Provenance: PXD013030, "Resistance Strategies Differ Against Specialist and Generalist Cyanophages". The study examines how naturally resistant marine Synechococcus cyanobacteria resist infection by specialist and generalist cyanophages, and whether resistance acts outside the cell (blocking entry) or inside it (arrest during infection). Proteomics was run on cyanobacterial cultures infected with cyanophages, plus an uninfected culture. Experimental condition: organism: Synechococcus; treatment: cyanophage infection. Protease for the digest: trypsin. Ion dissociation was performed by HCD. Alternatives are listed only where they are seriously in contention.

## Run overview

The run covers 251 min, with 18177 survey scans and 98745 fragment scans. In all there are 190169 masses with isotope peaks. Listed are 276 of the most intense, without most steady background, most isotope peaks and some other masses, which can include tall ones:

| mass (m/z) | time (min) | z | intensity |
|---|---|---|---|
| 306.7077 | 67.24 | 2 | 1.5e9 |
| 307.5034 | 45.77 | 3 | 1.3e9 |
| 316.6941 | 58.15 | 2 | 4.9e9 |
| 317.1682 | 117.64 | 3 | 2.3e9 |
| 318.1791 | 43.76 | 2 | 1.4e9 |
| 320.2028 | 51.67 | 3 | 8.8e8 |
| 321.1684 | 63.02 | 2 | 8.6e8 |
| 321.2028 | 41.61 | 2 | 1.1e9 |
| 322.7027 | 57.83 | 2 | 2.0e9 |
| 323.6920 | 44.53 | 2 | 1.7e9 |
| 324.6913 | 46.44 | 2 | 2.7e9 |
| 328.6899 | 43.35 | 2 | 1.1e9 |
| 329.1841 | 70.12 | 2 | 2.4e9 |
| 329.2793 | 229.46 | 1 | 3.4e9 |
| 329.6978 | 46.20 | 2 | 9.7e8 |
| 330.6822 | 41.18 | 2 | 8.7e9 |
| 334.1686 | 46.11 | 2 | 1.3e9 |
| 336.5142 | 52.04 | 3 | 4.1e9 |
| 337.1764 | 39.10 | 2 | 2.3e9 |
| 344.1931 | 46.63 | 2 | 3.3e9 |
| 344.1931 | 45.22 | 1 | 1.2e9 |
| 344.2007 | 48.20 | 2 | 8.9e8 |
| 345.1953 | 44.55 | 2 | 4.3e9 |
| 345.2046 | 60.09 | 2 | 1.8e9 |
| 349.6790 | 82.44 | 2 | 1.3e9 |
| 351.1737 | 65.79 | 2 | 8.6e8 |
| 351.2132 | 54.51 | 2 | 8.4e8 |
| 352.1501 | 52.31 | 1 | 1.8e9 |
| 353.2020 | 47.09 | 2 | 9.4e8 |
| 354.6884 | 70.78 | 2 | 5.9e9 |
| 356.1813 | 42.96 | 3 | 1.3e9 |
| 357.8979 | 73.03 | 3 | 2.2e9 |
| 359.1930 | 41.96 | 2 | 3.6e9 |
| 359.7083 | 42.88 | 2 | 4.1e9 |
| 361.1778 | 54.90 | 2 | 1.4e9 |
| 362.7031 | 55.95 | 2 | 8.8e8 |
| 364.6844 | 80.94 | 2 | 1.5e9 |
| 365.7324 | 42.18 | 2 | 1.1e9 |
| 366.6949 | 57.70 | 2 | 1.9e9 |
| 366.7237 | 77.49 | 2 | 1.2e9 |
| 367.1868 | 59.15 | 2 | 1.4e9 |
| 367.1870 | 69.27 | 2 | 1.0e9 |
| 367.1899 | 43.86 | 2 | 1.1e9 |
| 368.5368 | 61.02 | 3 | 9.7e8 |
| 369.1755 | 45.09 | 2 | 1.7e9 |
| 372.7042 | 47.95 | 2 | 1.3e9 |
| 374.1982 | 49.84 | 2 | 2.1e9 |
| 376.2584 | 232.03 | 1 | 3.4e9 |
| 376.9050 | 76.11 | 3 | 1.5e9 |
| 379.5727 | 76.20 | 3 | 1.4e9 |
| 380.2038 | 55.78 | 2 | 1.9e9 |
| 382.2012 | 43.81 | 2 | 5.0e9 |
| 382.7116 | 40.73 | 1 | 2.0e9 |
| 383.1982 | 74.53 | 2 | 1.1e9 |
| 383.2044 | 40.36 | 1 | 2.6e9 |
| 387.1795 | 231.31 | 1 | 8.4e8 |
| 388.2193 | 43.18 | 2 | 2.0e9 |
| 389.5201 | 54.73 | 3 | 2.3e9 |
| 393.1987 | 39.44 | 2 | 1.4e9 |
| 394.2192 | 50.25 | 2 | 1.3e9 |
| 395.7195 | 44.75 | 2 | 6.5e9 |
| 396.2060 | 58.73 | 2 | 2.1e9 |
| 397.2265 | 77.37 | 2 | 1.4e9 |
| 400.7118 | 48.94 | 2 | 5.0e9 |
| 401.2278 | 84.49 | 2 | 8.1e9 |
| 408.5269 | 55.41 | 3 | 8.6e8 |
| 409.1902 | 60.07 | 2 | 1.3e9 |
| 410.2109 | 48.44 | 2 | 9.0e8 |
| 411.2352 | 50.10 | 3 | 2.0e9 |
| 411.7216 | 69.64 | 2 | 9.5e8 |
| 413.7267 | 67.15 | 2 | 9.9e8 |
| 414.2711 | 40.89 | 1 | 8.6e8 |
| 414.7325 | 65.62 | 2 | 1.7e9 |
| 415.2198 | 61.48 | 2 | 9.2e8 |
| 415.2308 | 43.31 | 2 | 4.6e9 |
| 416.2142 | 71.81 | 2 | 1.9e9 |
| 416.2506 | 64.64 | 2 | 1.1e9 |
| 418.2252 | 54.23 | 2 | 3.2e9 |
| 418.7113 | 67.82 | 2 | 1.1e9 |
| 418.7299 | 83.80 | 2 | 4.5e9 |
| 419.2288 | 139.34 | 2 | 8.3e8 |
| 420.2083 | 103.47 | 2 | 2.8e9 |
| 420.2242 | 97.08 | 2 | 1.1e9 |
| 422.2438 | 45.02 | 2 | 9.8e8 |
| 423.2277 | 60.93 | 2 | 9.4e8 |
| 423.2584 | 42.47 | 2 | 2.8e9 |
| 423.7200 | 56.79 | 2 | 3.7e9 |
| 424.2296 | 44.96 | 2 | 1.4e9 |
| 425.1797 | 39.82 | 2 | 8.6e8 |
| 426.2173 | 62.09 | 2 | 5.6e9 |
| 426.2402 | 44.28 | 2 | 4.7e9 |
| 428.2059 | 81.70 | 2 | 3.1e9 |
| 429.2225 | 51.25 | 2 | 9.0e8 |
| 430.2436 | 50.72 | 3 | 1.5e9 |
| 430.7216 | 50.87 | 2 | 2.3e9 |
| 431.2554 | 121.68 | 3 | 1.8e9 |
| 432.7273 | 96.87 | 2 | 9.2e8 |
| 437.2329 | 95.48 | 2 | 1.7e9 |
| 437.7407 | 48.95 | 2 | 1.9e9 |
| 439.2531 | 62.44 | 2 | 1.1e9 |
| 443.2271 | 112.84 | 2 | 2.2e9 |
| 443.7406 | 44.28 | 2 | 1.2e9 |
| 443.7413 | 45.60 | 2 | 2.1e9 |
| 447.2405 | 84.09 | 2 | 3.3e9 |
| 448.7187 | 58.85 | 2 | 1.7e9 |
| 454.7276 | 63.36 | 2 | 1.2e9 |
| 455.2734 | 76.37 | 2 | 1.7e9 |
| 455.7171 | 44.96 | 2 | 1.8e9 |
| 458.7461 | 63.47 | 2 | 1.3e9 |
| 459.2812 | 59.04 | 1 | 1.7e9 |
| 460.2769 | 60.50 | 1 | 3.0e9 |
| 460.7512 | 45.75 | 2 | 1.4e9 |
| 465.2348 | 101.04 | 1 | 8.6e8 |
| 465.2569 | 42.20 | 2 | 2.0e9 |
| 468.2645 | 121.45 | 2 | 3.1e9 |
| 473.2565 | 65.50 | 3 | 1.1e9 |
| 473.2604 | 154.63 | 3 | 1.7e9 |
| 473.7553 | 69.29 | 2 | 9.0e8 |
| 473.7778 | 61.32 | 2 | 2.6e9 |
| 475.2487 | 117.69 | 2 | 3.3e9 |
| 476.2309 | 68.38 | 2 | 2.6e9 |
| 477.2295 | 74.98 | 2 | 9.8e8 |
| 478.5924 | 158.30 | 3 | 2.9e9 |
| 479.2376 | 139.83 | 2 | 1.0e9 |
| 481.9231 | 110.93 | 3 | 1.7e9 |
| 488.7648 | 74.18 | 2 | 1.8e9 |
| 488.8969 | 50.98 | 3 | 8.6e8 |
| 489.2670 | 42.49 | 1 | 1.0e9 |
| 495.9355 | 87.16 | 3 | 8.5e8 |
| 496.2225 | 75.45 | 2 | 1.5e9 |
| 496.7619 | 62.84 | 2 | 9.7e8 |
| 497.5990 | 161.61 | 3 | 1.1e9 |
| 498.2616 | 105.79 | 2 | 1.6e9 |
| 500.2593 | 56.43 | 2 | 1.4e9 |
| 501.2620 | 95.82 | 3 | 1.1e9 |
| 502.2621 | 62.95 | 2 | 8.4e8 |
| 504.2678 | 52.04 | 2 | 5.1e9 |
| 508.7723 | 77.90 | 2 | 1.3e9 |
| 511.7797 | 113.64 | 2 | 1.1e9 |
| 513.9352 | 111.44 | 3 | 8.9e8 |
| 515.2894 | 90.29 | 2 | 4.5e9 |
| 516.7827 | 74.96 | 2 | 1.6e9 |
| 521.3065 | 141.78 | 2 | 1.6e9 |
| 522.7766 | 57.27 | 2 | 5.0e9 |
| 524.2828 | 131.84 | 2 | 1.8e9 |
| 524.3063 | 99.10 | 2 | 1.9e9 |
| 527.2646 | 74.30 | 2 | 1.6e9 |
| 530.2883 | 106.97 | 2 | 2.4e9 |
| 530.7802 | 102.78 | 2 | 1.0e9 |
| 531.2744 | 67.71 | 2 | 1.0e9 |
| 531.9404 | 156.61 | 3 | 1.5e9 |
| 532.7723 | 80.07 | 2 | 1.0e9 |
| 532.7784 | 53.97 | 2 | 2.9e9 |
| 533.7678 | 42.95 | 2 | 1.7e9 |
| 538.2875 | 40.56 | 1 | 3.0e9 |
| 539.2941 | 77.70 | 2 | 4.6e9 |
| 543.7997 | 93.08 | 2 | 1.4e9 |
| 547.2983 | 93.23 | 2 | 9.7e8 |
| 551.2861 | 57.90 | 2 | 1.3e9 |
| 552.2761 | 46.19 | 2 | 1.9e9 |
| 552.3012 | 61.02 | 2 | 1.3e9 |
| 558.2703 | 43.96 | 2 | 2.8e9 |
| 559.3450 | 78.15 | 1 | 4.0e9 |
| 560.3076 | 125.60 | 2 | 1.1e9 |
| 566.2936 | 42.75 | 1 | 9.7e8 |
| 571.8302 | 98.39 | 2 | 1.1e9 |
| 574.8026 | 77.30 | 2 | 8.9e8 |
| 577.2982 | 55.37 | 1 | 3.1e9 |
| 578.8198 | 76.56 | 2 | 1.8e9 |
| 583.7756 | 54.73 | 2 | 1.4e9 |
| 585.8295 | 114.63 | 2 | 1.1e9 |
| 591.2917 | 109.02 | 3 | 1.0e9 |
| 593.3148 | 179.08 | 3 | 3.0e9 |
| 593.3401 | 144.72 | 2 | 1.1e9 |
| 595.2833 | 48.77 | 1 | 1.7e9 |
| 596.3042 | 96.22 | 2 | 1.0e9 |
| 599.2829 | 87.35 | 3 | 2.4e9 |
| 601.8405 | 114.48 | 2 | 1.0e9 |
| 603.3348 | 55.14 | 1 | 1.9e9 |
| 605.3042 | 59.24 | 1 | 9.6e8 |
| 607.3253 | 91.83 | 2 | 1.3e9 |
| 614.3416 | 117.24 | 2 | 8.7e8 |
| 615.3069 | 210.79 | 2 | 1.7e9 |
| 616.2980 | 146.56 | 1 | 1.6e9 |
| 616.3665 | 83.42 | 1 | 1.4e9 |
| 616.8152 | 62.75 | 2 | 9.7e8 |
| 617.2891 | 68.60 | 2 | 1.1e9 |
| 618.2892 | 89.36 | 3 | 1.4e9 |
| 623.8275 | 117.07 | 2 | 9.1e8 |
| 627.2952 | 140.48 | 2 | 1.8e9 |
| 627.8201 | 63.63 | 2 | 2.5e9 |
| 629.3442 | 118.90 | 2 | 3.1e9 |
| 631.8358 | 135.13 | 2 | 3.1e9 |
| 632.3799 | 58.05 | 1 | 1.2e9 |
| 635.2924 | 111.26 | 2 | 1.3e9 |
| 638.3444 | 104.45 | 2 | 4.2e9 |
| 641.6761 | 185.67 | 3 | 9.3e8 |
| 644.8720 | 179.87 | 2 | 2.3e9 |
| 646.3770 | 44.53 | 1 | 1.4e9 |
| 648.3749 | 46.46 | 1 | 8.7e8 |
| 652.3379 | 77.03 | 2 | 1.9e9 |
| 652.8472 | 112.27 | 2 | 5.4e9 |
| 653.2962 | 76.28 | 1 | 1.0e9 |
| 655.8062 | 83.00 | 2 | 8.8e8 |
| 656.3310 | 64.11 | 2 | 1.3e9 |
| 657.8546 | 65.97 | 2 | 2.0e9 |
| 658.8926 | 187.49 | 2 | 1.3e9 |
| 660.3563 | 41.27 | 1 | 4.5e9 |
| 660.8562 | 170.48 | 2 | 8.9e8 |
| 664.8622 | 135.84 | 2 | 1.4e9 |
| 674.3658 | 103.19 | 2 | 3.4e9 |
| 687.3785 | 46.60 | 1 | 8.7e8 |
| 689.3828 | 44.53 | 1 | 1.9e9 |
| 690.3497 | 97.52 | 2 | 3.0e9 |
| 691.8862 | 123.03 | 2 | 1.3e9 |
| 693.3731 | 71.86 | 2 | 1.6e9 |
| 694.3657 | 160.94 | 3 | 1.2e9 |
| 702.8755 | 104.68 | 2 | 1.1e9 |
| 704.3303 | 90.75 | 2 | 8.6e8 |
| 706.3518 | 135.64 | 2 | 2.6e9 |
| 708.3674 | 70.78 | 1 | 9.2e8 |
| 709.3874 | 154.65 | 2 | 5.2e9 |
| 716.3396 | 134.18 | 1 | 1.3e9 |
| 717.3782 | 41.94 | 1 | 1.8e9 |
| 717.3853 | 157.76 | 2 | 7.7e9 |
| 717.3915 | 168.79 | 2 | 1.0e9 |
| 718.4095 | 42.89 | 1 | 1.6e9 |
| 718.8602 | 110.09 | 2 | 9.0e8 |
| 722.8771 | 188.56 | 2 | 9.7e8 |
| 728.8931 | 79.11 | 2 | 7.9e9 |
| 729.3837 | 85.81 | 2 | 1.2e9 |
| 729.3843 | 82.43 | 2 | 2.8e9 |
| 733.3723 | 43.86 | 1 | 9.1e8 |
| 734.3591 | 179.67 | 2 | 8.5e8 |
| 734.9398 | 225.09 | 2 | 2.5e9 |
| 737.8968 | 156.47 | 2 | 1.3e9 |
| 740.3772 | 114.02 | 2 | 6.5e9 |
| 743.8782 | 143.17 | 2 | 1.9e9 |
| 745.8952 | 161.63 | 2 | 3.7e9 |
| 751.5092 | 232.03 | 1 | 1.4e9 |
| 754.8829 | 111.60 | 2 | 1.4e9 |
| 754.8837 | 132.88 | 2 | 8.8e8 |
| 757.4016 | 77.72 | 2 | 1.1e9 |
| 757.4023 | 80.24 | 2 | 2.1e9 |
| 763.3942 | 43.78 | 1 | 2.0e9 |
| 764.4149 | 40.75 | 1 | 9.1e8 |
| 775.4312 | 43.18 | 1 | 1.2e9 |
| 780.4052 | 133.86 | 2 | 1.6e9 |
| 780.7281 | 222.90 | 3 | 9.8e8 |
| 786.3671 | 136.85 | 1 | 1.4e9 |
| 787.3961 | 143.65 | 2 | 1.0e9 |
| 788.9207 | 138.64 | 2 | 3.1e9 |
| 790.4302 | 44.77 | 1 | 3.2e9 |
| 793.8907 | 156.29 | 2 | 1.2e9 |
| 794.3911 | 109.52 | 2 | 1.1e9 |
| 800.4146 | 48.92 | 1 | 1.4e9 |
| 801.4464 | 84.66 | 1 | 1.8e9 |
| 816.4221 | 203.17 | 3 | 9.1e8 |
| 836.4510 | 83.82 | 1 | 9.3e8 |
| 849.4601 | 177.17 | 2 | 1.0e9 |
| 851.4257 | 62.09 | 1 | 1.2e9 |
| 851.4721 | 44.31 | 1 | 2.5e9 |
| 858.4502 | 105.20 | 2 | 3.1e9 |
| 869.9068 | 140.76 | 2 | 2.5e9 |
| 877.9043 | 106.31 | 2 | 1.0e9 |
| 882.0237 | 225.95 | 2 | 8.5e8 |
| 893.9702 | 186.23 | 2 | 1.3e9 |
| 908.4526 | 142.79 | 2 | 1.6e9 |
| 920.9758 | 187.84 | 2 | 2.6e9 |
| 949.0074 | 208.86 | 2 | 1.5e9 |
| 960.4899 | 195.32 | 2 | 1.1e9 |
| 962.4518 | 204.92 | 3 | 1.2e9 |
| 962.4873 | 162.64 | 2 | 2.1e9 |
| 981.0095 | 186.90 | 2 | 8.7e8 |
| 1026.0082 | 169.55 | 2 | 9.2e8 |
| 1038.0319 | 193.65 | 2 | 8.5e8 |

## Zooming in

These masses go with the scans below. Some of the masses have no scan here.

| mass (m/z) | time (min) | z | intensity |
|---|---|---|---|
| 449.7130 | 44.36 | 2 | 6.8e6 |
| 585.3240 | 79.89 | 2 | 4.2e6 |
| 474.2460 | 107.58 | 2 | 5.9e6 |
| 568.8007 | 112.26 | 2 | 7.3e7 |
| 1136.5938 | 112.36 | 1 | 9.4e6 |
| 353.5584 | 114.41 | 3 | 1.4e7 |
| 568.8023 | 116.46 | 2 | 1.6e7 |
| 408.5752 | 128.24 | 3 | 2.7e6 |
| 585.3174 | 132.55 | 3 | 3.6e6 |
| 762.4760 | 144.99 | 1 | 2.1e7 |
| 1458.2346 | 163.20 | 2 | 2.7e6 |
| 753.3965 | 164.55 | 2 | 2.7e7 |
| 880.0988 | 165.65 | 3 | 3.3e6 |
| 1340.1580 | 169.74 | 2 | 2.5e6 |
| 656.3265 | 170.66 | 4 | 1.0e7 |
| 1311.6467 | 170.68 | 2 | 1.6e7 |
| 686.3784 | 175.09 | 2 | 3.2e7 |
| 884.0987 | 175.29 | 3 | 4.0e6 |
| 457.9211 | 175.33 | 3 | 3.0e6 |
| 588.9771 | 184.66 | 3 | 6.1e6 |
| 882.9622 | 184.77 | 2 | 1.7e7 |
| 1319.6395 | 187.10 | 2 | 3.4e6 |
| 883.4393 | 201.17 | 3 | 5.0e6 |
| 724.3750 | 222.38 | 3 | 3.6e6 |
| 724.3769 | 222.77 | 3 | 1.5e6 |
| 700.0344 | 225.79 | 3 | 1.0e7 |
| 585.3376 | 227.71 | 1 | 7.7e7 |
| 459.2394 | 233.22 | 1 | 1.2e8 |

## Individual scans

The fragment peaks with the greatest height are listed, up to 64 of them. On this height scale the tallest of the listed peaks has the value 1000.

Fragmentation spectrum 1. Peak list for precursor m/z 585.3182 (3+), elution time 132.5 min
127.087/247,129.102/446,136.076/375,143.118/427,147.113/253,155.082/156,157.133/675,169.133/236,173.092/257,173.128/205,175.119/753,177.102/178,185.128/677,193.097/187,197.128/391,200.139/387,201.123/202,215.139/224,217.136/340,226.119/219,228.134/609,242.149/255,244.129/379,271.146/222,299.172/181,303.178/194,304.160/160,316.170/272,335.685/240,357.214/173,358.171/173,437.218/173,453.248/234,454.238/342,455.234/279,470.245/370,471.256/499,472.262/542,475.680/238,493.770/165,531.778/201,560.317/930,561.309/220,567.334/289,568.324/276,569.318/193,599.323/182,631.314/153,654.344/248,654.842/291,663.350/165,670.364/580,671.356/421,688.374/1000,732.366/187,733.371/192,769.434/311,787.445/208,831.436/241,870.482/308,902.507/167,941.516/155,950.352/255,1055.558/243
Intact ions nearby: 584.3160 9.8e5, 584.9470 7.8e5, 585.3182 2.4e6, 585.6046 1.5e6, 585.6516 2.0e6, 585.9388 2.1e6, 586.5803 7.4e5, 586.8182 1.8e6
Possible identities:
1) ALMLQAANATVTVAHSR - 0.99
Peak labels: 175.119 [y1]; 185.128 [b2]; 157.133 [a2]; 670.364 [y6]; 471.256 [y9++]; 470.245 [y4]; 769.434 [y7]; 870.482 [y8]; 654.842 [y13-NH3++]; 316.170 [b3]; 654.344 [y13-H2O++]; 1055.558 [y10]; 335.685 [y6++]; 569.318 [y5]; 599.323 [y12++]; 358.171 [internal ANAT]; 663.350 [y13++]; 941.516 [y9]

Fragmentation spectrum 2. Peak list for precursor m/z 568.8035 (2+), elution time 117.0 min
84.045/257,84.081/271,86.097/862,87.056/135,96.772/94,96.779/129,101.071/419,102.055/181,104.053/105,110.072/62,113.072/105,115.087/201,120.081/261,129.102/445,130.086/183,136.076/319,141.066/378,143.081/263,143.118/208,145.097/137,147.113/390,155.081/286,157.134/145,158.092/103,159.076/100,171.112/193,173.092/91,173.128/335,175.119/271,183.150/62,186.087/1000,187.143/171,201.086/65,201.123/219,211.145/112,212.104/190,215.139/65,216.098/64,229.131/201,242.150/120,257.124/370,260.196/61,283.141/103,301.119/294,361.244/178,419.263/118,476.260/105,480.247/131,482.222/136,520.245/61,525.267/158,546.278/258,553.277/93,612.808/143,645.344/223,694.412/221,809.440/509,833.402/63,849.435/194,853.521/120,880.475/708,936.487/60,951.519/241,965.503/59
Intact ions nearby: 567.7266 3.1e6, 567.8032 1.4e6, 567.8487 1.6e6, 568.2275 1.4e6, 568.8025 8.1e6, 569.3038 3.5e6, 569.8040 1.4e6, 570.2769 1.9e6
Possible identities:
1) GGAAAD(+57.02)YITIK - 0.30
Peak labels: 186.087 [b3]; 86.097 [imm L/I]; 880.475 [y7]; 809.440 [y6]; 129.102 [y1-H2O]; 147.113 [y1]; 257.124 [b4]; 136.076 [imm Y]; 84.081 [imm K-NH3]; 951.519 [y8]; 229.131 [a4]; 130.086 [y1-NH3]; 361.244 [y3]; 87.056 [a2]; 476.260 [y8++]; 158.092 [a3]; 260.196 [y2]

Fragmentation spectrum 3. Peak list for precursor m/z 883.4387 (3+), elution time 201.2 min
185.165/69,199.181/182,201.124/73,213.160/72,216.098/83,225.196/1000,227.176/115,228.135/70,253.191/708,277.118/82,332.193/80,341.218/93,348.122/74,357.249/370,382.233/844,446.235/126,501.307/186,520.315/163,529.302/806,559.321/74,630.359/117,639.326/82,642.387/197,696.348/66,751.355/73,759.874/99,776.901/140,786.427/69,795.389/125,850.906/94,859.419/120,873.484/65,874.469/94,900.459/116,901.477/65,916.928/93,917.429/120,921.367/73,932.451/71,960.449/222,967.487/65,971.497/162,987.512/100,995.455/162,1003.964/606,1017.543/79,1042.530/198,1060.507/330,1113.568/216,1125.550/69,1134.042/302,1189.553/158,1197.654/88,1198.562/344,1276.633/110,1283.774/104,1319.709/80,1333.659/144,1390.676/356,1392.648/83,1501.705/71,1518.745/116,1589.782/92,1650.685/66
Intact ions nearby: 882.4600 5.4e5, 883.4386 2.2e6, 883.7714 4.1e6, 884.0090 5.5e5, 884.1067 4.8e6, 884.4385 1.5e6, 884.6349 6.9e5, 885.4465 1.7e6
Possible identities:
1) (+26.02)-LLEFLSSDQAQGGYAAANHEYPLK - 0.90
Peak labels: 225.196 [a2]; 382.233 [b3]; 529.302 [b4]; 253.191 [b2]; 1003.964 [y19++]; 357.249 [y3]; 1390.676 [y13]; 1198.562 [y22++]; 1060.507 [y20++]; 1134.042 [y21++]; 960.449 [y18++]; 1113.568 [y10]; 1042.530 [y9]; 642.387 [b5]; 501.307 [a4]; 520.315 [y4]; 995.455 [y19-NH3++]; 971.497 [y8]; 1189.553 [y22-H2O++]; 1333.659 [y12]; 795.389 [y15++]; 859.419 [y16++]; 917.429 [y17++ M+1]; 900.459 [y7]; 1518.745 [y14]; 1276.633 [y11]; 759.874 [y14++]; 850.906 [y16-NH3++]; 916.928 [y17++]; 1589.782 [y15]; 277.118 [internal EF]; 201.124 [internal LS]; 751.355 [y14-NH3++]; 1501.705 [y14-NH3]

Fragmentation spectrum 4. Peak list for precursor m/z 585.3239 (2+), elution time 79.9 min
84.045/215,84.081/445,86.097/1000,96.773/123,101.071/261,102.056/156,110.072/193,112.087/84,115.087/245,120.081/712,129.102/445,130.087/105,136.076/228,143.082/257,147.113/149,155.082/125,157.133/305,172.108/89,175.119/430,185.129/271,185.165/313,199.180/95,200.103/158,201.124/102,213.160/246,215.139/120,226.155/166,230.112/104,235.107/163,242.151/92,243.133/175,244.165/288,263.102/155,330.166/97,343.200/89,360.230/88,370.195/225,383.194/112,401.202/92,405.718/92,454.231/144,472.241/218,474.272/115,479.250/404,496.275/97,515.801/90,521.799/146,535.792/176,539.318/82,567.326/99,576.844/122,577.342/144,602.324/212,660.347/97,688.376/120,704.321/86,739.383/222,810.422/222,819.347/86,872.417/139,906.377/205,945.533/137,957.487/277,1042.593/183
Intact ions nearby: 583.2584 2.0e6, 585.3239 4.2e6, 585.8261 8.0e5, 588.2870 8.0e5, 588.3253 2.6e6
Possible identities:
1) VLFAHQAVER - 0.99
Peak labels: 86.097 [imm L/I]; 120.081 [imm F]; 175.119 [y1]; 479.250 [y8++]; 185.165 [a2]; 957.487 [y8]; 101.071 [imm Q]; 213.160 [b2]; 370.195 [y6++]; 739.383 [y6]; 810.422 [y7]; 84.045 [imm E-H2O]; 602.324 [y5]; 110.072 [imm H]; 535.792 [y9++]; 102.056 [imm E]; 474.272 [y4]; 405.718 [y7++]; 360.230 [b3]; 112.087 [imm R-NH3]

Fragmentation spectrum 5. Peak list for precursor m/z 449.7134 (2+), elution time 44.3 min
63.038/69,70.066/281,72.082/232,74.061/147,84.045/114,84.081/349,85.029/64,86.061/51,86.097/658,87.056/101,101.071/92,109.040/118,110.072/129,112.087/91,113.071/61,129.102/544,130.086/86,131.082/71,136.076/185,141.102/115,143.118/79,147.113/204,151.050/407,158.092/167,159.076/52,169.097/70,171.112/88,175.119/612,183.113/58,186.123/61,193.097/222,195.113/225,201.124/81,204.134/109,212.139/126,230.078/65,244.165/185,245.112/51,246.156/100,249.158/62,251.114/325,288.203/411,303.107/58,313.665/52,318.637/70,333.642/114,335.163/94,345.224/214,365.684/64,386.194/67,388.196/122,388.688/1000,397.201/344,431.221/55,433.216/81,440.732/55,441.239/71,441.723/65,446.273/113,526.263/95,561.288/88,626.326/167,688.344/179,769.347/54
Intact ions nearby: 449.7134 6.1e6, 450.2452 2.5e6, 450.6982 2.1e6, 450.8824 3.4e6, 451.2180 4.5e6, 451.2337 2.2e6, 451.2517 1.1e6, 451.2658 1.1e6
Possible identities: no confident match

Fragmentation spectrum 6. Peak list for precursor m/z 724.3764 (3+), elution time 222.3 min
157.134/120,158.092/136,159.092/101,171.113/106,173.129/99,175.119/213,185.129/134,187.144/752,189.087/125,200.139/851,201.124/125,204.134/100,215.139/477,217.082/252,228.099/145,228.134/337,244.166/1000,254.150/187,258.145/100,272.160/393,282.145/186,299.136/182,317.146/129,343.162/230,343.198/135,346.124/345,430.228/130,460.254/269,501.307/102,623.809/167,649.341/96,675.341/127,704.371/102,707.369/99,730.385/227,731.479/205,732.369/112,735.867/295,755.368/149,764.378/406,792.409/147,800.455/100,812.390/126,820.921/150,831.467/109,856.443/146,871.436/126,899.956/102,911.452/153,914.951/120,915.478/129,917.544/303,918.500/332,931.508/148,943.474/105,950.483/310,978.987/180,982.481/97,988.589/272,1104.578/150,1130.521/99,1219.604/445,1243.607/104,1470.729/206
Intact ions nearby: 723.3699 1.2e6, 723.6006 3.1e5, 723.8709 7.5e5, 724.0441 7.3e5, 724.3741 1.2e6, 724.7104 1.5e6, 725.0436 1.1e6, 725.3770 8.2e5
Possible identities: unassigned

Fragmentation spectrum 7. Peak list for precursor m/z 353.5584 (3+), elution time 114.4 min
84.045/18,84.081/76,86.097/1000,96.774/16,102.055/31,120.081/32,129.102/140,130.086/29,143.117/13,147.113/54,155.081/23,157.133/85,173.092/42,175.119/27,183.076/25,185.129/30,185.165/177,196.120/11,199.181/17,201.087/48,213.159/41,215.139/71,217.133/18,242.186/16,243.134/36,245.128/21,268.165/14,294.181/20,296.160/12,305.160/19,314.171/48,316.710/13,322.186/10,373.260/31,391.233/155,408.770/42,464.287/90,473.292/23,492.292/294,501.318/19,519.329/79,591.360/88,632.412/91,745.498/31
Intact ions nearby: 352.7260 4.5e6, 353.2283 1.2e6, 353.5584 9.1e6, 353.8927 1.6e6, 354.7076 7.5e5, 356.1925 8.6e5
Possible identities:
1) IEAIIKPFK - 0.99
Peak labels: 86.097 [imm L/I]; 391.233 [y3]; 129.102 [y1-H2O]; 632.412 [y5]; 464.287 [y8-H2O++]; 157.133 [internal AI-CO]; 519.329 [y4]; 84.081 [imm K-NH3]; 215.139 [a2]; 147.113 [y1]; 314.171 [b3]; 201.087 [internal EA]; 408.770 [y7++]; 173.092 [internal EA-CO]; 243.134 [b2]; 120.081 [imm F]; 102.055 [imm E]; 745.498 [y6]; 185.129 [internal AI]; 130.086 [y1-NH3]; 183.076 [internal EA-H2O]; 473.292 [y8++]; 245.128 [internal PF]; 294.181 [y2]; 501.318 [y4-H2O]; 84.045 [imm E-H2O]; 217.133 [internal PF-CO]; 242.186 [internal IK]; 316.710 [y5++]; 296.160 [b3-H2O]; 196.120 [y3++]

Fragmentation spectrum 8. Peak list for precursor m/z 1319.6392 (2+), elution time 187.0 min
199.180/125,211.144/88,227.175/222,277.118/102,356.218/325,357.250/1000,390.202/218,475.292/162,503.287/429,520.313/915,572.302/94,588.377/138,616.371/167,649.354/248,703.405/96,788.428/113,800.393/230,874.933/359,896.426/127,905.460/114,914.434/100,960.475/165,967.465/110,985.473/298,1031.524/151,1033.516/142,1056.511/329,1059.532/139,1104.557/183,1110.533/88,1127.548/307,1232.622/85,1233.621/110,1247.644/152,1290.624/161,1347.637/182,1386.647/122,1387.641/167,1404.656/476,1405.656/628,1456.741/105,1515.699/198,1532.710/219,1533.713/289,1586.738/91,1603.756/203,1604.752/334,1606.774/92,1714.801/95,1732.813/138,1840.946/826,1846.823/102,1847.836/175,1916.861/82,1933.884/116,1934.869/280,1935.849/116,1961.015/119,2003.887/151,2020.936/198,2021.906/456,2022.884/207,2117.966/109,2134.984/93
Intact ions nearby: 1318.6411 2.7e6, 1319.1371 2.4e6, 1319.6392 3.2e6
Possible identities:
1) LLEFLSSDQAQGGYAAANH(+15.99)EYPLK - 0.65
Peak labels: 357.250 [y3]; 520.313 [y4]; 503.287 [b4]; 356.218 [b3]; 649.354 [y5]; 227.175 [b2]; 390.202 [internal LEF]; 1104.557 [b10]; 616.371 [b5]; 475.292 [a4]; 1033.516 [b9]; 588.377 [a5]; 199.180 [a2]; 905.460 [b8]; 1233.621 [b11 M+1]; 703.405 [b6]; 1232.622 [b11]

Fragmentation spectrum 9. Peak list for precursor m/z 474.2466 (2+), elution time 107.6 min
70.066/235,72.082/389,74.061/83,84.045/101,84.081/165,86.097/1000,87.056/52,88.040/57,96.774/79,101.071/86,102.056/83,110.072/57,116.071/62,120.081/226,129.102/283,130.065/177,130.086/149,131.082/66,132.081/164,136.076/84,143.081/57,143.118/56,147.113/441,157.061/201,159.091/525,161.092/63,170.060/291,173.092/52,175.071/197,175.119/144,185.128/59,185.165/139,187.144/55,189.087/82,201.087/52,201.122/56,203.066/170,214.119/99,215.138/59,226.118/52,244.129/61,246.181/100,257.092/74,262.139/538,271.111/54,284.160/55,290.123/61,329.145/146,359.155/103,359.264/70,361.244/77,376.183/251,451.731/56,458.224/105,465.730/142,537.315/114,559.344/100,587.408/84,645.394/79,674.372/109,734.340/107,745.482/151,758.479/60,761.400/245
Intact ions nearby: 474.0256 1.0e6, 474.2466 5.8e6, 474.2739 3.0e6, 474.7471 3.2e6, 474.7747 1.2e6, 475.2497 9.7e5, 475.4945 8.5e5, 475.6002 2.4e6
Possible identities:
1) WSDAELVK - 0.99
Peak labels: 86.097 [imm L/I]; 159.091 [imm W]; 147.113 [y1]; 72.082 [imm V]; 129.102 [y1-H2O]; 761.400 [y7]; 84.081 [imm K-NH3]; 130.086 [y1-NH3]; 465.730 [parent-NH3++]; 674.372 [y6]; 84.045 [imm E-H2O]; 246.181 [y2]; 559.344 [y5]; 102.056 [imm E]; 359.264 [y3]; 88.040 [imm D]

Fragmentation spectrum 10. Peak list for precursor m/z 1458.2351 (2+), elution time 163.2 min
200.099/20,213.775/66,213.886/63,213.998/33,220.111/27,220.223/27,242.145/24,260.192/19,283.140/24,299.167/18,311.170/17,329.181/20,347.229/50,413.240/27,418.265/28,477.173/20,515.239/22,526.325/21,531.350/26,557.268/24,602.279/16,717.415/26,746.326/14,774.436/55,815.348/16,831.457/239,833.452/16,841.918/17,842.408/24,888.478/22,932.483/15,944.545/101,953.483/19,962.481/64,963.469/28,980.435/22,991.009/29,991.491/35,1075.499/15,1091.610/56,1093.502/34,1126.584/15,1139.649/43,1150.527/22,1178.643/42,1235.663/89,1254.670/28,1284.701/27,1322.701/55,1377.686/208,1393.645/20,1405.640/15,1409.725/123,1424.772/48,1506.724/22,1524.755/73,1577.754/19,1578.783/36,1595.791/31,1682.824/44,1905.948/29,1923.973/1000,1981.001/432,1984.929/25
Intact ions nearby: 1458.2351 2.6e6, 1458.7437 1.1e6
Possible identities:
1) AAVSADSSGSFIGGGELASLKSFIADGN(+0.98)KR with an M+2 precursor - 0.85
Peak labels: 1377.686 [y28-NH3++]; 991.491 [y9-NH3]; 1093.502 [b12]; 1905.948 [b21]; 242.145 [b3]; 515.239 [b6]; 1506.724 [b17]; 980.435 [b11]; 1150.527 [b13]; 329.181 [b4]; 1393.645 [b16]; 953.483 [b21++]; 1577.754 [b18]; 311.170 [b4-H2O]; 815.348 [b10-H2O]; 602.279 [b7]; 1075.499 [b12-H2O]; 746.326 [b9]

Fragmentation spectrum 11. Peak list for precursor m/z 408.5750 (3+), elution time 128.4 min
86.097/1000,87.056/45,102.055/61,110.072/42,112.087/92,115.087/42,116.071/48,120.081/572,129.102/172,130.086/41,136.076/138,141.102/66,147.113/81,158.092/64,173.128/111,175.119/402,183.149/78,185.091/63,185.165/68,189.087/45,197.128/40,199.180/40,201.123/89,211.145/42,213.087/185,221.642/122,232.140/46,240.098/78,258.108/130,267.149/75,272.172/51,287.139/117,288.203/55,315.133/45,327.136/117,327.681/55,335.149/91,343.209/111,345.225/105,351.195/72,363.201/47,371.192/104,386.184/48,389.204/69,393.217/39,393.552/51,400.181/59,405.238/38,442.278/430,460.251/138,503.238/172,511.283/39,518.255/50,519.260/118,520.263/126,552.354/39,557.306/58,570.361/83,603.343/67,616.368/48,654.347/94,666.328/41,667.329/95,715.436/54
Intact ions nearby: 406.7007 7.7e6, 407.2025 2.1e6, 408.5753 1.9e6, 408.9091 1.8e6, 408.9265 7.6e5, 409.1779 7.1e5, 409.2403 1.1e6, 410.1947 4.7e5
Possible identities: no confident match

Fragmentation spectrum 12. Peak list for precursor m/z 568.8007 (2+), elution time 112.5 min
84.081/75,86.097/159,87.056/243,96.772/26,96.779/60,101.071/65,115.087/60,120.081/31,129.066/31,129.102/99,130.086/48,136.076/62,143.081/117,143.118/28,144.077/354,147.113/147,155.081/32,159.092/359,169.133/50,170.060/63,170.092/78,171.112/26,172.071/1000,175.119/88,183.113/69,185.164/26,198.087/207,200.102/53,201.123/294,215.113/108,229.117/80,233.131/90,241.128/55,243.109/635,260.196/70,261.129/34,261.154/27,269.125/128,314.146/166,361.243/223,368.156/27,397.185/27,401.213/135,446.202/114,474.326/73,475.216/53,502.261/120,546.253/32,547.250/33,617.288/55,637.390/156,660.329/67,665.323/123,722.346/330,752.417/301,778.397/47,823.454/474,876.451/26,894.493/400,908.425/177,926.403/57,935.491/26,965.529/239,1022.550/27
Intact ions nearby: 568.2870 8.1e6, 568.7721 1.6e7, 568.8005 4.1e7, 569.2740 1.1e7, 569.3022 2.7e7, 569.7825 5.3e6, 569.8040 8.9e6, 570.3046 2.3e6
Possible identities:
1) (+57.02)-GGAAADYITIK - 0.85
Peak labels: 172.071 [b2]; 243.109 [b3]; 823.454 [y7]; 894.493 [y8]; 144.077 [a2]; 752.417 [y6]; 87.056 [a1]; 965.529 [y9]; 361.243 [y3]; 314.146 [b4]; 86.097 [imm L/I]; 637.390 [y5]; 147.113 [y1]; 143.081 [internal AA]; 215.113 [a3]; 129.102 [y1-H2O]; 84.081 [imm K-NH3]; 474.326 [y4]; 260.196 [y2]; 101.071 [internal GA-CO]; 136.076 [imm Y]; 115.087 [internal AA-CO]; 200.102 [internal GAA]; 130.086 [y1-NH3]; 129.066 [internal GA]; 1022.550 [y10]

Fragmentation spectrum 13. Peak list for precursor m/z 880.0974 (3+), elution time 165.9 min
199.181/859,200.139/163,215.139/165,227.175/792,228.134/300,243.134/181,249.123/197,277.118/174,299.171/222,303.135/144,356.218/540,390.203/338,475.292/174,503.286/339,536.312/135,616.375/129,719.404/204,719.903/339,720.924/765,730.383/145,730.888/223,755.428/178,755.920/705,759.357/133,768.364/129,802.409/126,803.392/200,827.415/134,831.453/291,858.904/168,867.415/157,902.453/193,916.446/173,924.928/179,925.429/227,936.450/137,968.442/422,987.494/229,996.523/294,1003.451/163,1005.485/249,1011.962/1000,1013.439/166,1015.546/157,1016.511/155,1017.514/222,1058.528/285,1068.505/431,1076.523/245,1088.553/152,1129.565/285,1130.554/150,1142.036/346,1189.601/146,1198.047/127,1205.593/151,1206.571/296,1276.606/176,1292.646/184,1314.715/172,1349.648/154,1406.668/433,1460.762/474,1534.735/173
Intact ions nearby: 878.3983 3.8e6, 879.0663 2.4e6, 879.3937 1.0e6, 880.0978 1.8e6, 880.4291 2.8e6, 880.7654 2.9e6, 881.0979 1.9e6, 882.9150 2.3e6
Possible identities:
1) LLEFLSSDQAQGGYAAANHEYP(+15.99)LK - 0.65
2) LLEFLSSDQAQGGYAAANH(+15.99)EYPLK - 0.05
Peak labels (first sequence): 1011.962 [y19++]; 199.181 [a2]; 227.175 [b2]; 356.218 [b3]; 1406.668 [y13]; 1068.505 [y20++]; 968.442 [y18++]; 1142.036 [y21++]; 503.286 [b4]; 390.203 [internal LEF]; 1206.571 [y22++]; 1129.565 [y10]; 1058.528 [y9]; 987.494 [y8]; 925.429 [y17++ M+1]; 803.392 [y15++]; 249.123 [internal EF-CO]; 243.134 [internal LE]; 924.928 [y17++]; 277.118 [internal EF]; 475.292 [a4]; 1534.735 [y14]; 916.446 [y7]; 858.904 [y16-NH3++]; 215.139 [internal LE-CO]; 1003.451 [y19-NH3++]; 867.415 [y16++]; 1349.648 [y12]; 536.312 [y4]; 759.357 [y14-NH3++]; 616.375 [b5]; 1198.047 [y22-NH3++]; 802.409 [y6]

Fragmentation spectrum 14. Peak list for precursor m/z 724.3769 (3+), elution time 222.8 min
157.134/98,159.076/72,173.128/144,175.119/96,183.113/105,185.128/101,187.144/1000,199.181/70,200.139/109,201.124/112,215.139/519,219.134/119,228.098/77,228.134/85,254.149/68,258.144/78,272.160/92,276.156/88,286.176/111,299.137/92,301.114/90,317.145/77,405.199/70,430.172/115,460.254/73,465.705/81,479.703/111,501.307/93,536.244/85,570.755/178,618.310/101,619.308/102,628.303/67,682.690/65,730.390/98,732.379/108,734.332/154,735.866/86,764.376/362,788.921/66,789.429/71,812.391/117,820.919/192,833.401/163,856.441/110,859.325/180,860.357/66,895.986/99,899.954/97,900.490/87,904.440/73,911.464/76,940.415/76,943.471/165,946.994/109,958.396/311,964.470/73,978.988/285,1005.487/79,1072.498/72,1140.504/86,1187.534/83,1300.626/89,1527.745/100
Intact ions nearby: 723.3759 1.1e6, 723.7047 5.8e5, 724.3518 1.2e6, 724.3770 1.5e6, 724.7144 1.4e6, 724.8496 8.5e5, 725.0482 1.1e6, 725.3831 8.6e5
Possible identities:
1) TLASSAIGGILDM(+15.99)IH(+57.02)NVEEK - 0.40
Peak labels: 187.144 [a2]; 215.139 [b2]; 764.376 [y13++]; 978.988 [y18++]; 820.919 [y14++]; 943.471 [y17++]; 812.391 [y6]; 286.176 [b3]; 856.441 [y15++]; 946.994 [y18-CH4SO++]; 732.379 [y13-CH4SO++]; 185.128 [internal LA]; 618.310 [y5]; 1527.745 [y13]; 157.134 [internal LA-CO]; 899.954 [y16++]; 272.160 [internal LAS]; 1300.626 [y10]; 276.156 [y2]; 735.866 [y12++]; 228.134 [internal IGG]; 1187.534 [y9]; 258.144 [y2-H2O]; 317.145 [internal ASSA]; 159.076 [internal AS]; 789.429 [y14-CH4SO++ M+1]; 405.199 [y3]; 254.149 [internal LAS-H2O]; 788.921 [y14-CH4SO++]

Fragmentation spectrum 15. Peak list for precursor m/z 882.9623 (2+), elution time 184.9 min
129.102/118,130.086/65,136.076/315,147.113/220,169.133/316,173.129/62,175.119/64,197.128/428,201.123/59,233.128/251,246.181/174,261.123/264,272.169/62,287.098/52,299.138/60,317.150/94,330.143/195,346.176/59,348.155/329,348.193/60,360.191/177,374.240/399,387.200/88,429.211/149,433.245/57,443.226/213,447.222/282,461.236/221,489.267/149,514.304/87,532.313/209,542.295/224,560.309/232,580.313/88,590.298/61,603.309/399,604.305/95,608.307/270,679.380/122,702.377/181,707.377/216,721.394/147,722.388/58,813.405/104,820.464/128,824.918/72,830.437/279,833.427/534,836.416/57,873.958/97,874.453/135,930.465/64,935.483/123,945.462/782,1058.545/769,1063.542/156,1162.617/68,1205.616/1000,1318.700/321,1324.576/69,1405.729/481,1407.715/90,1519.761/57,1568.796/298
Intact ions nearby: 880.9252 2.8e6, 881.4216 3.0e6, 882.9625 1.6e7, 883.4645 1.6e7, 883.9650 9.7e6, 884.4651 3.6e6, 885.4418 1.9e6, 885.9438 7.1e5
Possible identities:
1) VPYSLFLDQVNDGAVK - 0.99
Peak labels: 1205.616 [y11]; 945.462 [y9]; 1058.545 [y10]; 833.427 [y15++]; 1405.729 [y13]; 197.128 [b2]; 374.240 [y4]; 603.309 [y6]; 348.155 [internal PYS]; 1318.700 [y12]; 169.133 [a2]; 136.076 [imm Y]; 1568.796 [y14]; 447.222 [b4]; 830.437 [y8]; 608.307 [internal PYSLF]; 261.123 [internal PY]; 233.128 [internal PY-CO]; 560.309 [b5]; 542.295 [b5-H2O]; 461.236 [internal PYSL]; 147.113 [y1]; 707.377 [b6]; 532.313 [a5]; 330.143 [internal PYS-H2O]; 702.377 [y7]; 360.191 [b3]; 246.181 [y2]; 1063.542 [b9]; 489.267 [y5]; 429.211 [b4-H2O]; 721.394 [internal PYSLFL]; 874.453 [parent-NH3++]; 820.464 [b7]; 935.483 [b8]; 679.380 [a6]; 129.102 [y1-H2O]; 813.405 [y8-NH3]; 873.958 [parent-H2O++]; 824.918 [y15-NH3++]; 1162.617 [b10]; 130.086 [y1-NH3]; 173.129 [internal SL-CO]; 348.193 [internal SLF]; 201.123 [internal SL]; 287.098 [internal NDG]

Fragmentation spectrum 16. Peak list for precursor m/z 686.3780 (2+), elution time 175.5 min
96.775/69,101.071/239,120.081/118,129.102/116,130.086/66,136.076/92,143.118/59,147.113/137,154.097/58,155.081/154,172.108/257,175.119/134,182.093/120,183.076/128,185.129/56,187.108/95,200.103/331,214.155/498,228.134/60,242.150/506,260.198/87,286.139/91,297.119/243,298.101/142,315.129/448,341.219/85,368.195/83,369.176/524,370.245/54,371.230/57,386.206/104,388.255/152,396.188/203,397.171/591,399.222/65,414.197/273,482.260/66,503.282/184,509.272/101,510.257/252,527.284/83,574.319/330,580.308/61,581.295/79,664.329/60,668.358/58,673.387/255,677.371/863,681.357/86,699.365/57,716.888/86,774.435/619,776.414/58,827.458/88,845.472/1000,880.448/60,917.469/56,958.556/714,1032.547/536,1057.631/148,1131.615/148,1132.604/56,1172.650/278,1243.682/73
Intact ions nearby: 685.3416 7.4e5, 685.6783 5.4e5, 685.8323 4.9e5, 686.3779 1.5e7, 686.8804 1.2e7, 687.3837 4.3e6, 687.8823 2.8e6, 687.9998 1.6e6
Possible identities:
1) QADVLATVADQLK - 0.99
Peak labels: 845.472 [y8]; 677.371 [parent-H2O++]; 958.556 [y9]; 774.435 [y7]; 397.171 [b4-NH3]; 242.150 [internal QL]; 214.155 [internal QL-CO]; 315.129 [b3]; 200.103 [b2]; 574.319 [y5]; 1172.650 [y11]; 414.197 [b4]; 172.108 [a2]; 673.387 [y6]; 510.257 [b5-NH3]; 297.119 [b3-H2O]; 101.071 [a1]; 396.188 [b4-H2O]; 503.282 [y4]; 388.255 [y3]; 1057.631 [y10]; 298.101 [b3-NH3]; 147.113 [y1]; 183.076 [b2-NH3]; 182.093 [b2-H2O]; 129.102 [y1-H2O]; 386.206 [a4]; 509.272 [b5-H2O]; 286.139 [internal ADV]; 827.458 [y8-H2O]; 260.198 [y2]; 681.357 [b7-H2O]; 527.284 [b5]; 581.295 [b6-NH3]; 1243.682 [y12]; 130.086 [y1-NH3]; 399.222 [internal ADVL]; 580.308 [b6-H2O]; 699.365 [b7]; 371.230 [y3-NH3]; 185.129 [internal LA]; 370.245 [y3-H2O]

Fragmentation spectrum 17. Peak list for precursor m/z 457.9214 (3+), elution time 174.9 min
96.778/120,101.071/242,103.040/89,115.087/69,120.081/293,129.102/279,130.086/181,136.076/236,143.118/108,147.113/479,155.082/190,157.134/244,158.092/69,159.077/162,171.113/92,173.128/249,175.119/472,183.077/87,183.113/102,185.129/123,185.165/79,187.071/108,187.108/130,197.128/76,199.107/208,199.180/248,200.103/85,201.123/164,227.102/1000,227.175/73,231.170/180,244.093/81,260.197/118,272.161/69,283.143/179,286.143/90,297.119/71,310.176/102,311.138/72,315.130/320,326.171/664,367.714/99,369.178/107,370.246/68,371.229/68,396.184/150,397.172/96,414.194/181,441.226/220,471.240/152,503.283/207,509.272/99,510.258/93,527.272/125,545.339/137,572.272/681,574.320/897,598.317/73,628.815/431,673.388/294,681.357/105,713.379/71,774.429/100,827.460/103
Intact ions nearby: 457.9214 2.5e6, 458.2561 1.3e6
The same neutral mass as scan 16, in a different charge state. The peaks in common include scan 16's b3, b4, y1, y2, y4, y5, y6 and y7.
Possible identities:
1) QADVLATVADQLK - 0.99
Peak labels: 574.320 [y5]; 147.113 [y1]; 315.130 [b3]; 673.388 [y6]; 129.102 [y1-H2O]; 101.071 [a1]; 503.283 [y4]; 414.194 [b4]; 130.086 [y1-NH3]; 396.184 [b4-H2O]; 260.197 [y2]; 681.357 [b7-H2O]; 827.460 [y8-H2O]; 774.429 [y7]; 509.272 [b5-H2O]; 397.172 [b4-NH3]; 510.258 [b5-NH3]; 183.077 [b2-NH3]; 200.103 [b2]; 598.317 [b6]; 297.119 [b3-H2O]; 272.161 [internal ATV]; 370.246 [y3-H2O]; 371.229 [y3-NH3]

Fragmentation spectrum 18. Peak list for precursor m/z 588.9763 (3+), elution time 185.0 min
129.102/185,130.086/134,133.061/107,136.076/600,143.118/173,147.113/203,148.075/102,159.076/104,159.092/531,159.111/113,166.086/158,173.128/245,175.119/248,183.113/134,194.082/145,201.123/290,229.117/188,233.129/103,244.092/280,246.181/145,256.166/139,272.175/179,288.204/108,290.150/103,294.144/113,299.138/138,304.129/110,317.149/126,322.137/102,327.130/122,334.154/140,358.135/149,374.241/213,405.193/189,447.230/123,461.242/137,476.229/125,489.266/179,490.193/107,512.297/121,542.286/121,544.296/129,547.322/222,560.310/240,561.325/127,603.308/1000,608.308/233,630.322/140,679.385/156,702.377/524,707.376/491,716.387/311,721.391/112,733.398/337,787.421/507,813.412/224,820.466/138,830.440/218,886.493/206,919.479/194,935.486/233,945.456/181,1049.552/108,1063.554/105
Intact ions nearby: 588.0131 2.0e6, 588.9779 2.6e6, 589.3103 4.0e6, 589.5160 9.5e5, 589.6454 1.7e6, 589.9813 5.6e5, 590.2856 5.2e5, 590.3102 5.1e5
The same neutral mass as scan 15, at another charge and at about the same time. Shared peaks include that scan's y1, y2, y4, y5, y6, y7, y8 and y9.
Possible identities:
1) VPYSLFLDQVNDGAVK - 0.99
Peak labels: 603.308 [y6]; 136.076 [imm Y]; 702.377 [y7]; 707.376 [b6]; 244.092 [internal DGA]; 560.310 [b5]; 608.308 [internal PYSLF]; 935.486 [b8]; 813.412 [y8-NH3]; 830.440 [y8]; 374.241 [y4]; 147.113 [y1]; 129.102 [y1-H2O]; 945.456 [y9]; 489.266 [y5]; 679.385 [a6]; 358.135 [internal NDGA]; 246.181 [y2]; 820.466 [b7]; 461.242 [internal PYSL]; 130.086 [y1-NH3]; 447.230 [b4]; 159.111 [y3++]; 721.391 [internal PYSLFL]; 1063.554 [b9]

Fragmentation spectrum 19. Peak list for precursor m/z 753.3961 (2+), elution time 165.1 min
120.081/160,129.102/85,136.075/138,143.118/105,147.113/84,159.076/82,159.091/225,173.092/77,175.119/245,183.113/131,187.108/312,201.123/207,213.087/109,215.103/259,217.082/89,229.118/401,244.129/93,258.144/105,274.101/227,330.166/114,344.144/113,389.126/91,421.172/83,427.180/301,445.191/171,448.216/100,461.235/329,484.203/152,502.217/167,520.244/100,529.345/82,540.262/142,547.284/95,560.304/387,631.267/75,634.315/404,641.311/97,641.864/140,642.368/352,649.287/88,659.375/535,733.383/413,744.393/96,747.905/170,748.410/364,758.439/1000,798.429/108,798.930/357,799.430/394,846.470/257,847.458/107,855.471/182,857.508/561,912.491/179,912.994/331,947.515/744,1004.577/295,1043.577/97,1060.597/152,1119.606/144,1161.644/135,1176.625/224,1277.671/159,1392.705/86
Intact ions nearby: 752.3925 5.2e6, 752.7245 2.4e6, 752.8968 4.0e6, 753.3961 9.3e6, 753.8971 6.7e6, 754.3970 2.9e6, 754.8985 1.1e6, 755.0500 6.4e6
Possible identities:
1) LDTGDFVVVVNAEK - 0.99
Peak labels: 758.439 [y7]; 857.508 [y8]; 659.375 [y6]; 229.118 [b2]; 560.304 [y5]; 461.235 [y4]; 1004.577 [y9]; 274.101 [internal DTG]; 1176.625 [y11]; 201.123 [a2]; 502.217 [b5]; 120.081 [imm F]; 1277.671 [y12]; 484.203 [b5-H2O]; 1119.606 [y10]; 330.166 [b3]; 258.144 [y2-H2O]; 744.393 [parent-H2O++]; 649.287 [b6]; 1392.705 [y13]; 129.102 [y1-H2O]; 147.113 [y1]; 421.172 [internal TGDF]; 631.267 [b6-H2O]

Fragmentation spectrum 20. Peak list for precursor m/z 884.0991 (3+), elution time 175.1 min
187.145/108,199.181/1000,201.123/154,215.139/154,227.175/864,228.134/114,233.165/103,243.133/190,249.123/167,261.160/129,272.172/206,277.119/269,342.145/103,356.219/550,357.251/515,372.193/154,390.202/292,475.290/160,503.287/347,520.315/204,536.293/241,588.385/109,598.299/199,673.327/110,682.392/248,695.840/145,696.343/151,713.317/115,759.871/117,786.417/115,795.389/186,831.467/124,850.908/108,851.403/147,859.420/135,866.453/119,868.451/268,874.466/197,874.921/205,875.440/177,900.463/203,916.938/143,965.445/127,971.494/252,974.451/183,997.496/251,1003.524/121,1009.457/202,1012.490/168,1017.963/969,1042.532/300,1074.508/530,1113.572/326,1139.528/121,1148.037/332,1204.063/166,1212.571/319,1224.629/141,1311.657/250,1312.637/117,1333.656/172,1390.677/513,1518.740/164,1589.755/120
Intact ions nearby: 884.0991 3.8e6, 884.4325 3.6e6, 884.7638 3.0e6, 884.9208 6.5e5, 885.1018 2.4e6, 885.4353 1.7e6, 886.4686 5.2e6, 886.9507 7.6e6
Against scan 3, the neutral mass is about 1.98 Da heavier. Recurring here: that scan's y12, y13, y14, y14++, y15, y15++, y16++ and y17++.
Possible identities:
1) LLEFLSS(+27.99)DQAQGGYAAANHEYPLK - 0.80
2) LLEFLS(+27.99)SDQAQGGYAAANHEYPLK - 0.10
Peak labels (first sequence): 199.181 [a2]; 1017.963 [y19++]; 227.175 [b2]; 356.219 [b3]; 1074.508 [y20++]; 357.251 [y3]; 1390.677 [y13]; 503.287 [b4]; 1148.037 [y21++]; 1113.572 [y10]; 1212.571 [y22++]; 1042.532 [y9]; 390.202 [internal LEF]; 277.119 [internal EF]; 971.494 [y8]; 520.315 [y4]; 900.463 [y7]; 1009.457 [y19-NH3++]; 243.133 [internal LE]; 795.389 [y15++]; 974.451 [y18++]; 1333.656 [y12]; 249.123 [internal EF-CO]; 1518.740 [y14]; 475.290 [a4]; 372.193 [internal LEF-H2O]; 201.123 [internal LS]; 215.139 [internal LE-CO]; 696.343 [y13++ M+1]; 851.403 [y16-NH3++ M+1]; 695.840 [y13++]; 916.938 [y17++]; 859.420 [y16++]; 261.160 [internal FL]; 965.445 [y18-H2O++]; 1139.528 [y21-NH3++]; 1589.755 [y15]; 759.871 [y14++]; 786.417 [y6]; 850.908 [y16-NH3++]; 233.165 [internal FL-CO]

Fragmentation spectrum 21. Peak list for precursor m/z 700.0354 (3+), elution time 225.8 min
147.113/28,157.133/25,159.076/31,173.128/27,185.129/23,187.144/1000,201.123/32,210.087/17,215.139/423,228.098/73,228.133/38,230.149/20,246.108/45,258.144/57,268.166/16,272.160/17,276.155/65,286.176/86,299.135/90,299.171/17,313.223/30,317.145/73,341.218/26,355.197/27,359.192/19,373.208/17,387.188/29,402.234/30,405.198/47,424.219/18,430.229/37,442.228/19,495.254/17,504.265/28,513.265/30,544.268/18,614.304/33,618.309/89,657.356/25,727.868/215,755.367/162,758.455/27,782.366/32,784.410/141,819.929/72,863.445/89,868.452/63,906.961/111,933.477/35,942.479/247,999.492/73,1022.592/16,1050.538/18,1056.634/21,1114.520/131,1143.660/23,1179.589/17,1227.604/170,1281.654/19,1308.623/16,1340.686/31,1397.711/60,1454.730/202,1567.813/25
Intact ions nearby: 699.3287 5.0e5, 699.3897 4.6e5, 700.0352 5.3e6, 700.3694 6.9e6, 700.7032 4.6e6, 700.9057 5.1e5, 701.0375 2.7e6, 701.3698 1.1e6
Possible identities:
1) TLASSAIGGILDMIHNVEEK - 0.99
Peak labels: 187.144 [a2]; 215.139 [b2]; 942.479 [y18++]; 727.868 [y13++]; 1454.730 [y13]; 1227.604 [y10]; 755.367 [y6]; 784.410 [y14++]; 1114.520 [y9]; 906.961 [y17++]; 863.445 [y16++]; 618.309 [y5]; 286.176 [b3]; 999.492 [y8]; 317.145 [internal ASSA]; 228.098 [internal ASS-H2O]; 819.929 [y15++]; 276.155 [y2]; 868.452 [y7]; 1397.711 [y12]; 258.144 [y2-H2O]; 405.198 [y3]; 246.108 [internal ASS]; 228.133 [internal IGG]; 933.477 [y18-H2O++]; 614.304 [y10++]; 1340.686 [y11]; 159.076 [internal AS]; 513.265 [b6-H2O]; 387.188 [y3-H2O]; 147.113 [y1]; 504.265 [y4]; 355.197 [b4-H2O]; 341.218 [internal IGGI]; 157.133 [internal LA-CO]; 1567.813 [y14]; 185.129 [internal LA]; 442.228 [b5-H2O]; 359.192 [internal LASS]; 299.171 [internal AIGG]; 272.160 [internal LAS]; 373.208 [b4]; 268.166 [b3-H2O]

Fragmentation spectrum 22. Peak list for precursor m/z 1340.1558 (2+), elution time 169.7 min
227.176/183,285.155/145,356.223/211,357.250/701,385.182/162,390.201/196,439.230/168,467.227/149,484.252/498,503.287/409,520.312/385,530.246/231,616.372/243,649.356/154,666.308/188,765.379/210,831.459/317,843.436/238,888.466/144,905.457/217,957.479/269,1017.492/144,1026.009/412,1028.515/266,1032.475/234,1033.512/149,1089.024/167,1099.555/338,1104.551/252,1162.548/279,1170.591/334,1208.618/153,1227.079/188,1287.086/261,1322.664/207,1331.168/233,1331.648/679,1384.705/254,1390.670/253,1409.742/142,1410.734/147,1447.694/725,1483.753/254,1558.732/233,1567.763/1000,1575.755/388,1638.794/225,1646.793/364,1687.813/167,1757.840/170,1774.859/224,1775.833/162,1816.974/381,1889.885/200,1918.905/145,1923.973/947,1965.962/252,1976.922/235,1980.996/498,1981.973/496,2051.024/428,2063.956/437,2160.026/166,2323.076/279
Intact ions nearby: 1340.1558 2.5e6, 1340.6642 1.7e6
Possible identities:
1) LLEFLSSDQAQGGYAAANH(+57.02)EYPLK - 0.90
Peak labels: 1447.694 [y13]; 357.250 [y3]; 1331.648 [parent-NH3++]; 2063.956 [y19]; 503.287 [b4]; 1575.755 [y14]; 520.312 [y4]; 1646.793 [y15]; 1099.555 [y9]; 1170.591 [y10]; 1162.548 [y21++]; 2323.076 [b21]; 957.479 [y7]; 1028.515 [y8]; 1390.670 [y12]; 1104.551 [b10]; 616.372 [b5]; 843.436 [y6]; 1976.922 [y18]; 1032.475 [y19++]; 1331.168 [parent-H2O++]; 1558.732 [y14-NH3]; 1774.859 [y16]; 905.457 [b8]; 356.223 [b3]; 1889.885 [y17]; 390.201 [internal LEF]; 1227.079 [y22++]; 227.176 [b2]; 1757.840 [y16-NH3]; 1089.024 [y20++]; 2160.026 [b20]; 385.182 [internal QAQG]; 649.356 [y5]; 1033.512 [b9]

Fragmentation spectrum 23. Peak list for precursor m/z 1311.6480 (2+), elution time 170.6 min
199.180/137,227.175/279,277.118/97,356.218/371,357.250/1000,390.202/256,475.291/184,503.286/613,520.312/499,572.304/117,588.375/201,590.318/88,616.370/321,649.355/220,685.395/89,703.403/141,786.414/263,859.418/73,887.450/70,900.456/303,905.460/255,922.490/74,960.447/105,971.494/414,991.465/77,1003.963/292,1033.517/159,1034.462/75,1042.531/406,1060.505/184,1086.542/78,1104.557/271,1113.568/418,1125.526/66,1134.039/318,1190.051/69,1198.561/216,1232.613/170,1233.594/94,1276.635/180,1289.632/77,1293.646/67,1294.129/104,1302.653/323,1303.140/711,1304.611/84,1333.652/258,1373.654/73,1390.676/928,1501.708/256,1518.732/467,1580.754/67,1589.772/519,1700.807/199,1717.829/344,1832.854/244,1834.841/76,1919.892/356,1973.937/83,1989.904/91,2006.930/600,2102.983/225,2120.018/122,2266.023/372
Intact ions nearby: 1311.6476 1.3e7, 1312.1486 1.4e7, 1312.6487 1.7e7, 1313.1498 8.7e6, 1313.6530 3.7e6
Relative to scan 22, the neutral mass is about 57.02 Da lighter. The peaks in common include scan 22's b4, b5, b8, b9, b10, y3, y4 and y5. Shifted by that mass: scan 22's b20 to 2102.983, b21 to 2266.023, y6 to 786.414, y7 to 900.456, y8 to 971.494.
Possible identities:
1) LLEFLSSDQAQGGYAAANHEYPLK - 0.99
Peak labels: 357.250 [y3]; 1390.676 [y13]; 1303.140 [parent-NH3++]; 503.286 [b4]; 2006.930 [y19]; 1589.772 [y15]; 520.312 [y4]; 1518.732 [y14]; 1113.568 [y10]; 971.494 [y8]; 1042.531 [y9]; 2266.023 [b21]; 356.218 [b3]; 1919.892 [y18]; 1717.829 [y16]; 616.370 [b5]; 1134.039 [y21++]; 900.456 [y7]; 1003.963 [y19++]; 227.175 [b2]; 1104.557 [b10]; 786.414 [y6]; 1333.652 [y12]; 390.202 [internal LEF]; 1501.708 [y14-NH3]; 905.460 [b8]; 1832.854 [y17]; 2102.983 [b20]; 649.355 [y5]; 1198.561 [y22++]; 588.375 [a5]; 1700.807 [y16-NH3]; 1060.505 [y20++]; 475.291 [a4]; 1276.635 [y11]; 1232.613 [b11]; 1033.517 [b9]; 703.403 [b6]; 199.180 [a2]; 2120.018 [y20]; 960.447 [y18++]; 277.118 [internal EF]; 1989.904 [y19-NH3]; 685.395 [b6-H2O]; 1973.937 [b19]; 1086.542 [b10-H2O]; 1289.632 [b12]; 859.418 [y16++]; 1373.654 [y13-NH3]; 887.450 [b8-H2O]; 1190.051 [y22-NH3++]; 1580.754 [b15]; 1125.526 [y21-NH3++]

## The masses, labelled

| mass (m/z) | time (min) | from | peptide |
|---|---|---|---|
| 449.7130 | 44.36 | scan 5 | unknown |
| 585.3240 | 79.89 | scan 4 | VLFAHQAVER |
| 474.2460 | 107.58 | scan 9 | WSDAELVK |
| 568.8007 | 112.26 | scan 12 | (+57.02)-GGAAADYITIK |
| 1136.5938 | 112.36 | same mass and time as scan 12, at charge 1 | (+57.02)-GGAAADYITIK |
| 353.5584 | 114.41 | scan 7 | IEAIIKPFK |
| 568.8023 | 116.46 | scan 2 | GGAAAD(+57.02)YITIK (only a guess) |
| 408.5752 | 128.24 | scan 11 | unknown |
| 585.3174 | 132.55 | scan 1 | ALMLQAANATVTVAHSR |
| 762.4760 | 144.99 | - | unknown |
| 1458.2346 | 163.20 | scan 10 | AAVSADSSGSFIGGGELASLKSFIADGN(+0.98)KR with an M+2 precursor |
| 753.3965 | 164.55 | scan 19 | LDTGDFVVVVNAEK |
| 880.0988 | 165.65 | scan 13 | LLEFLSSDQAQGGYAAANHEYP(+15.99)LK (uncertain) |
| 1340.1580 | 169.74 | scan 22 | LLEFLSSDQAQGGYAAANH(+57.02)EYPLK |
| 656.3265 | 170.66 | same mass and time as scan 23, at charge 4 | LLEFLSSDQAQGGYAAANHEYPLK |
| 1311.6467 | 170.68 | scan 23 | LLEFLSSDQAQGGYAAANHEYPLK |
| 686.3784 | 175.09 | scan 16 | QADVLATVADQLK |
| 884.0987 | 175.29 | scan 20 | LLEFLSS(+27.99)DQAQGGYAAANHEYPLK (site uncertain) |
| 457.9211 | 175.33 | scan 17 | QADVLATVADQLK |
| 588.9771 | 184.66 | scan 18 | VPYSLFLDQVNDGAVK |
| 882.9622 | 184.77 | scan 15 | VPYSLFLDQVNDGAVK |
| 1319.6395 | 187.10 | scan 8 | LLEFLSSDQAQGGYAAANH(+15.99)EYPLK (uncertain) |
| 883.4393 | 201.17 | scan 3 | (+26.02)-LLEFLSSDQAQGGYAAANHEYPLK |
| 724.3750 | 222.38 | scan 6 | unknown |
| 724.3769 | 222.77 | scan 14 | TLASSAIGGILDM(+15.99)IH(+57.02)NVEEK (only a guess) |
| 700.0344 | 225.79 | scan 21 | TLASSAIGGILDMIHNVEEK |
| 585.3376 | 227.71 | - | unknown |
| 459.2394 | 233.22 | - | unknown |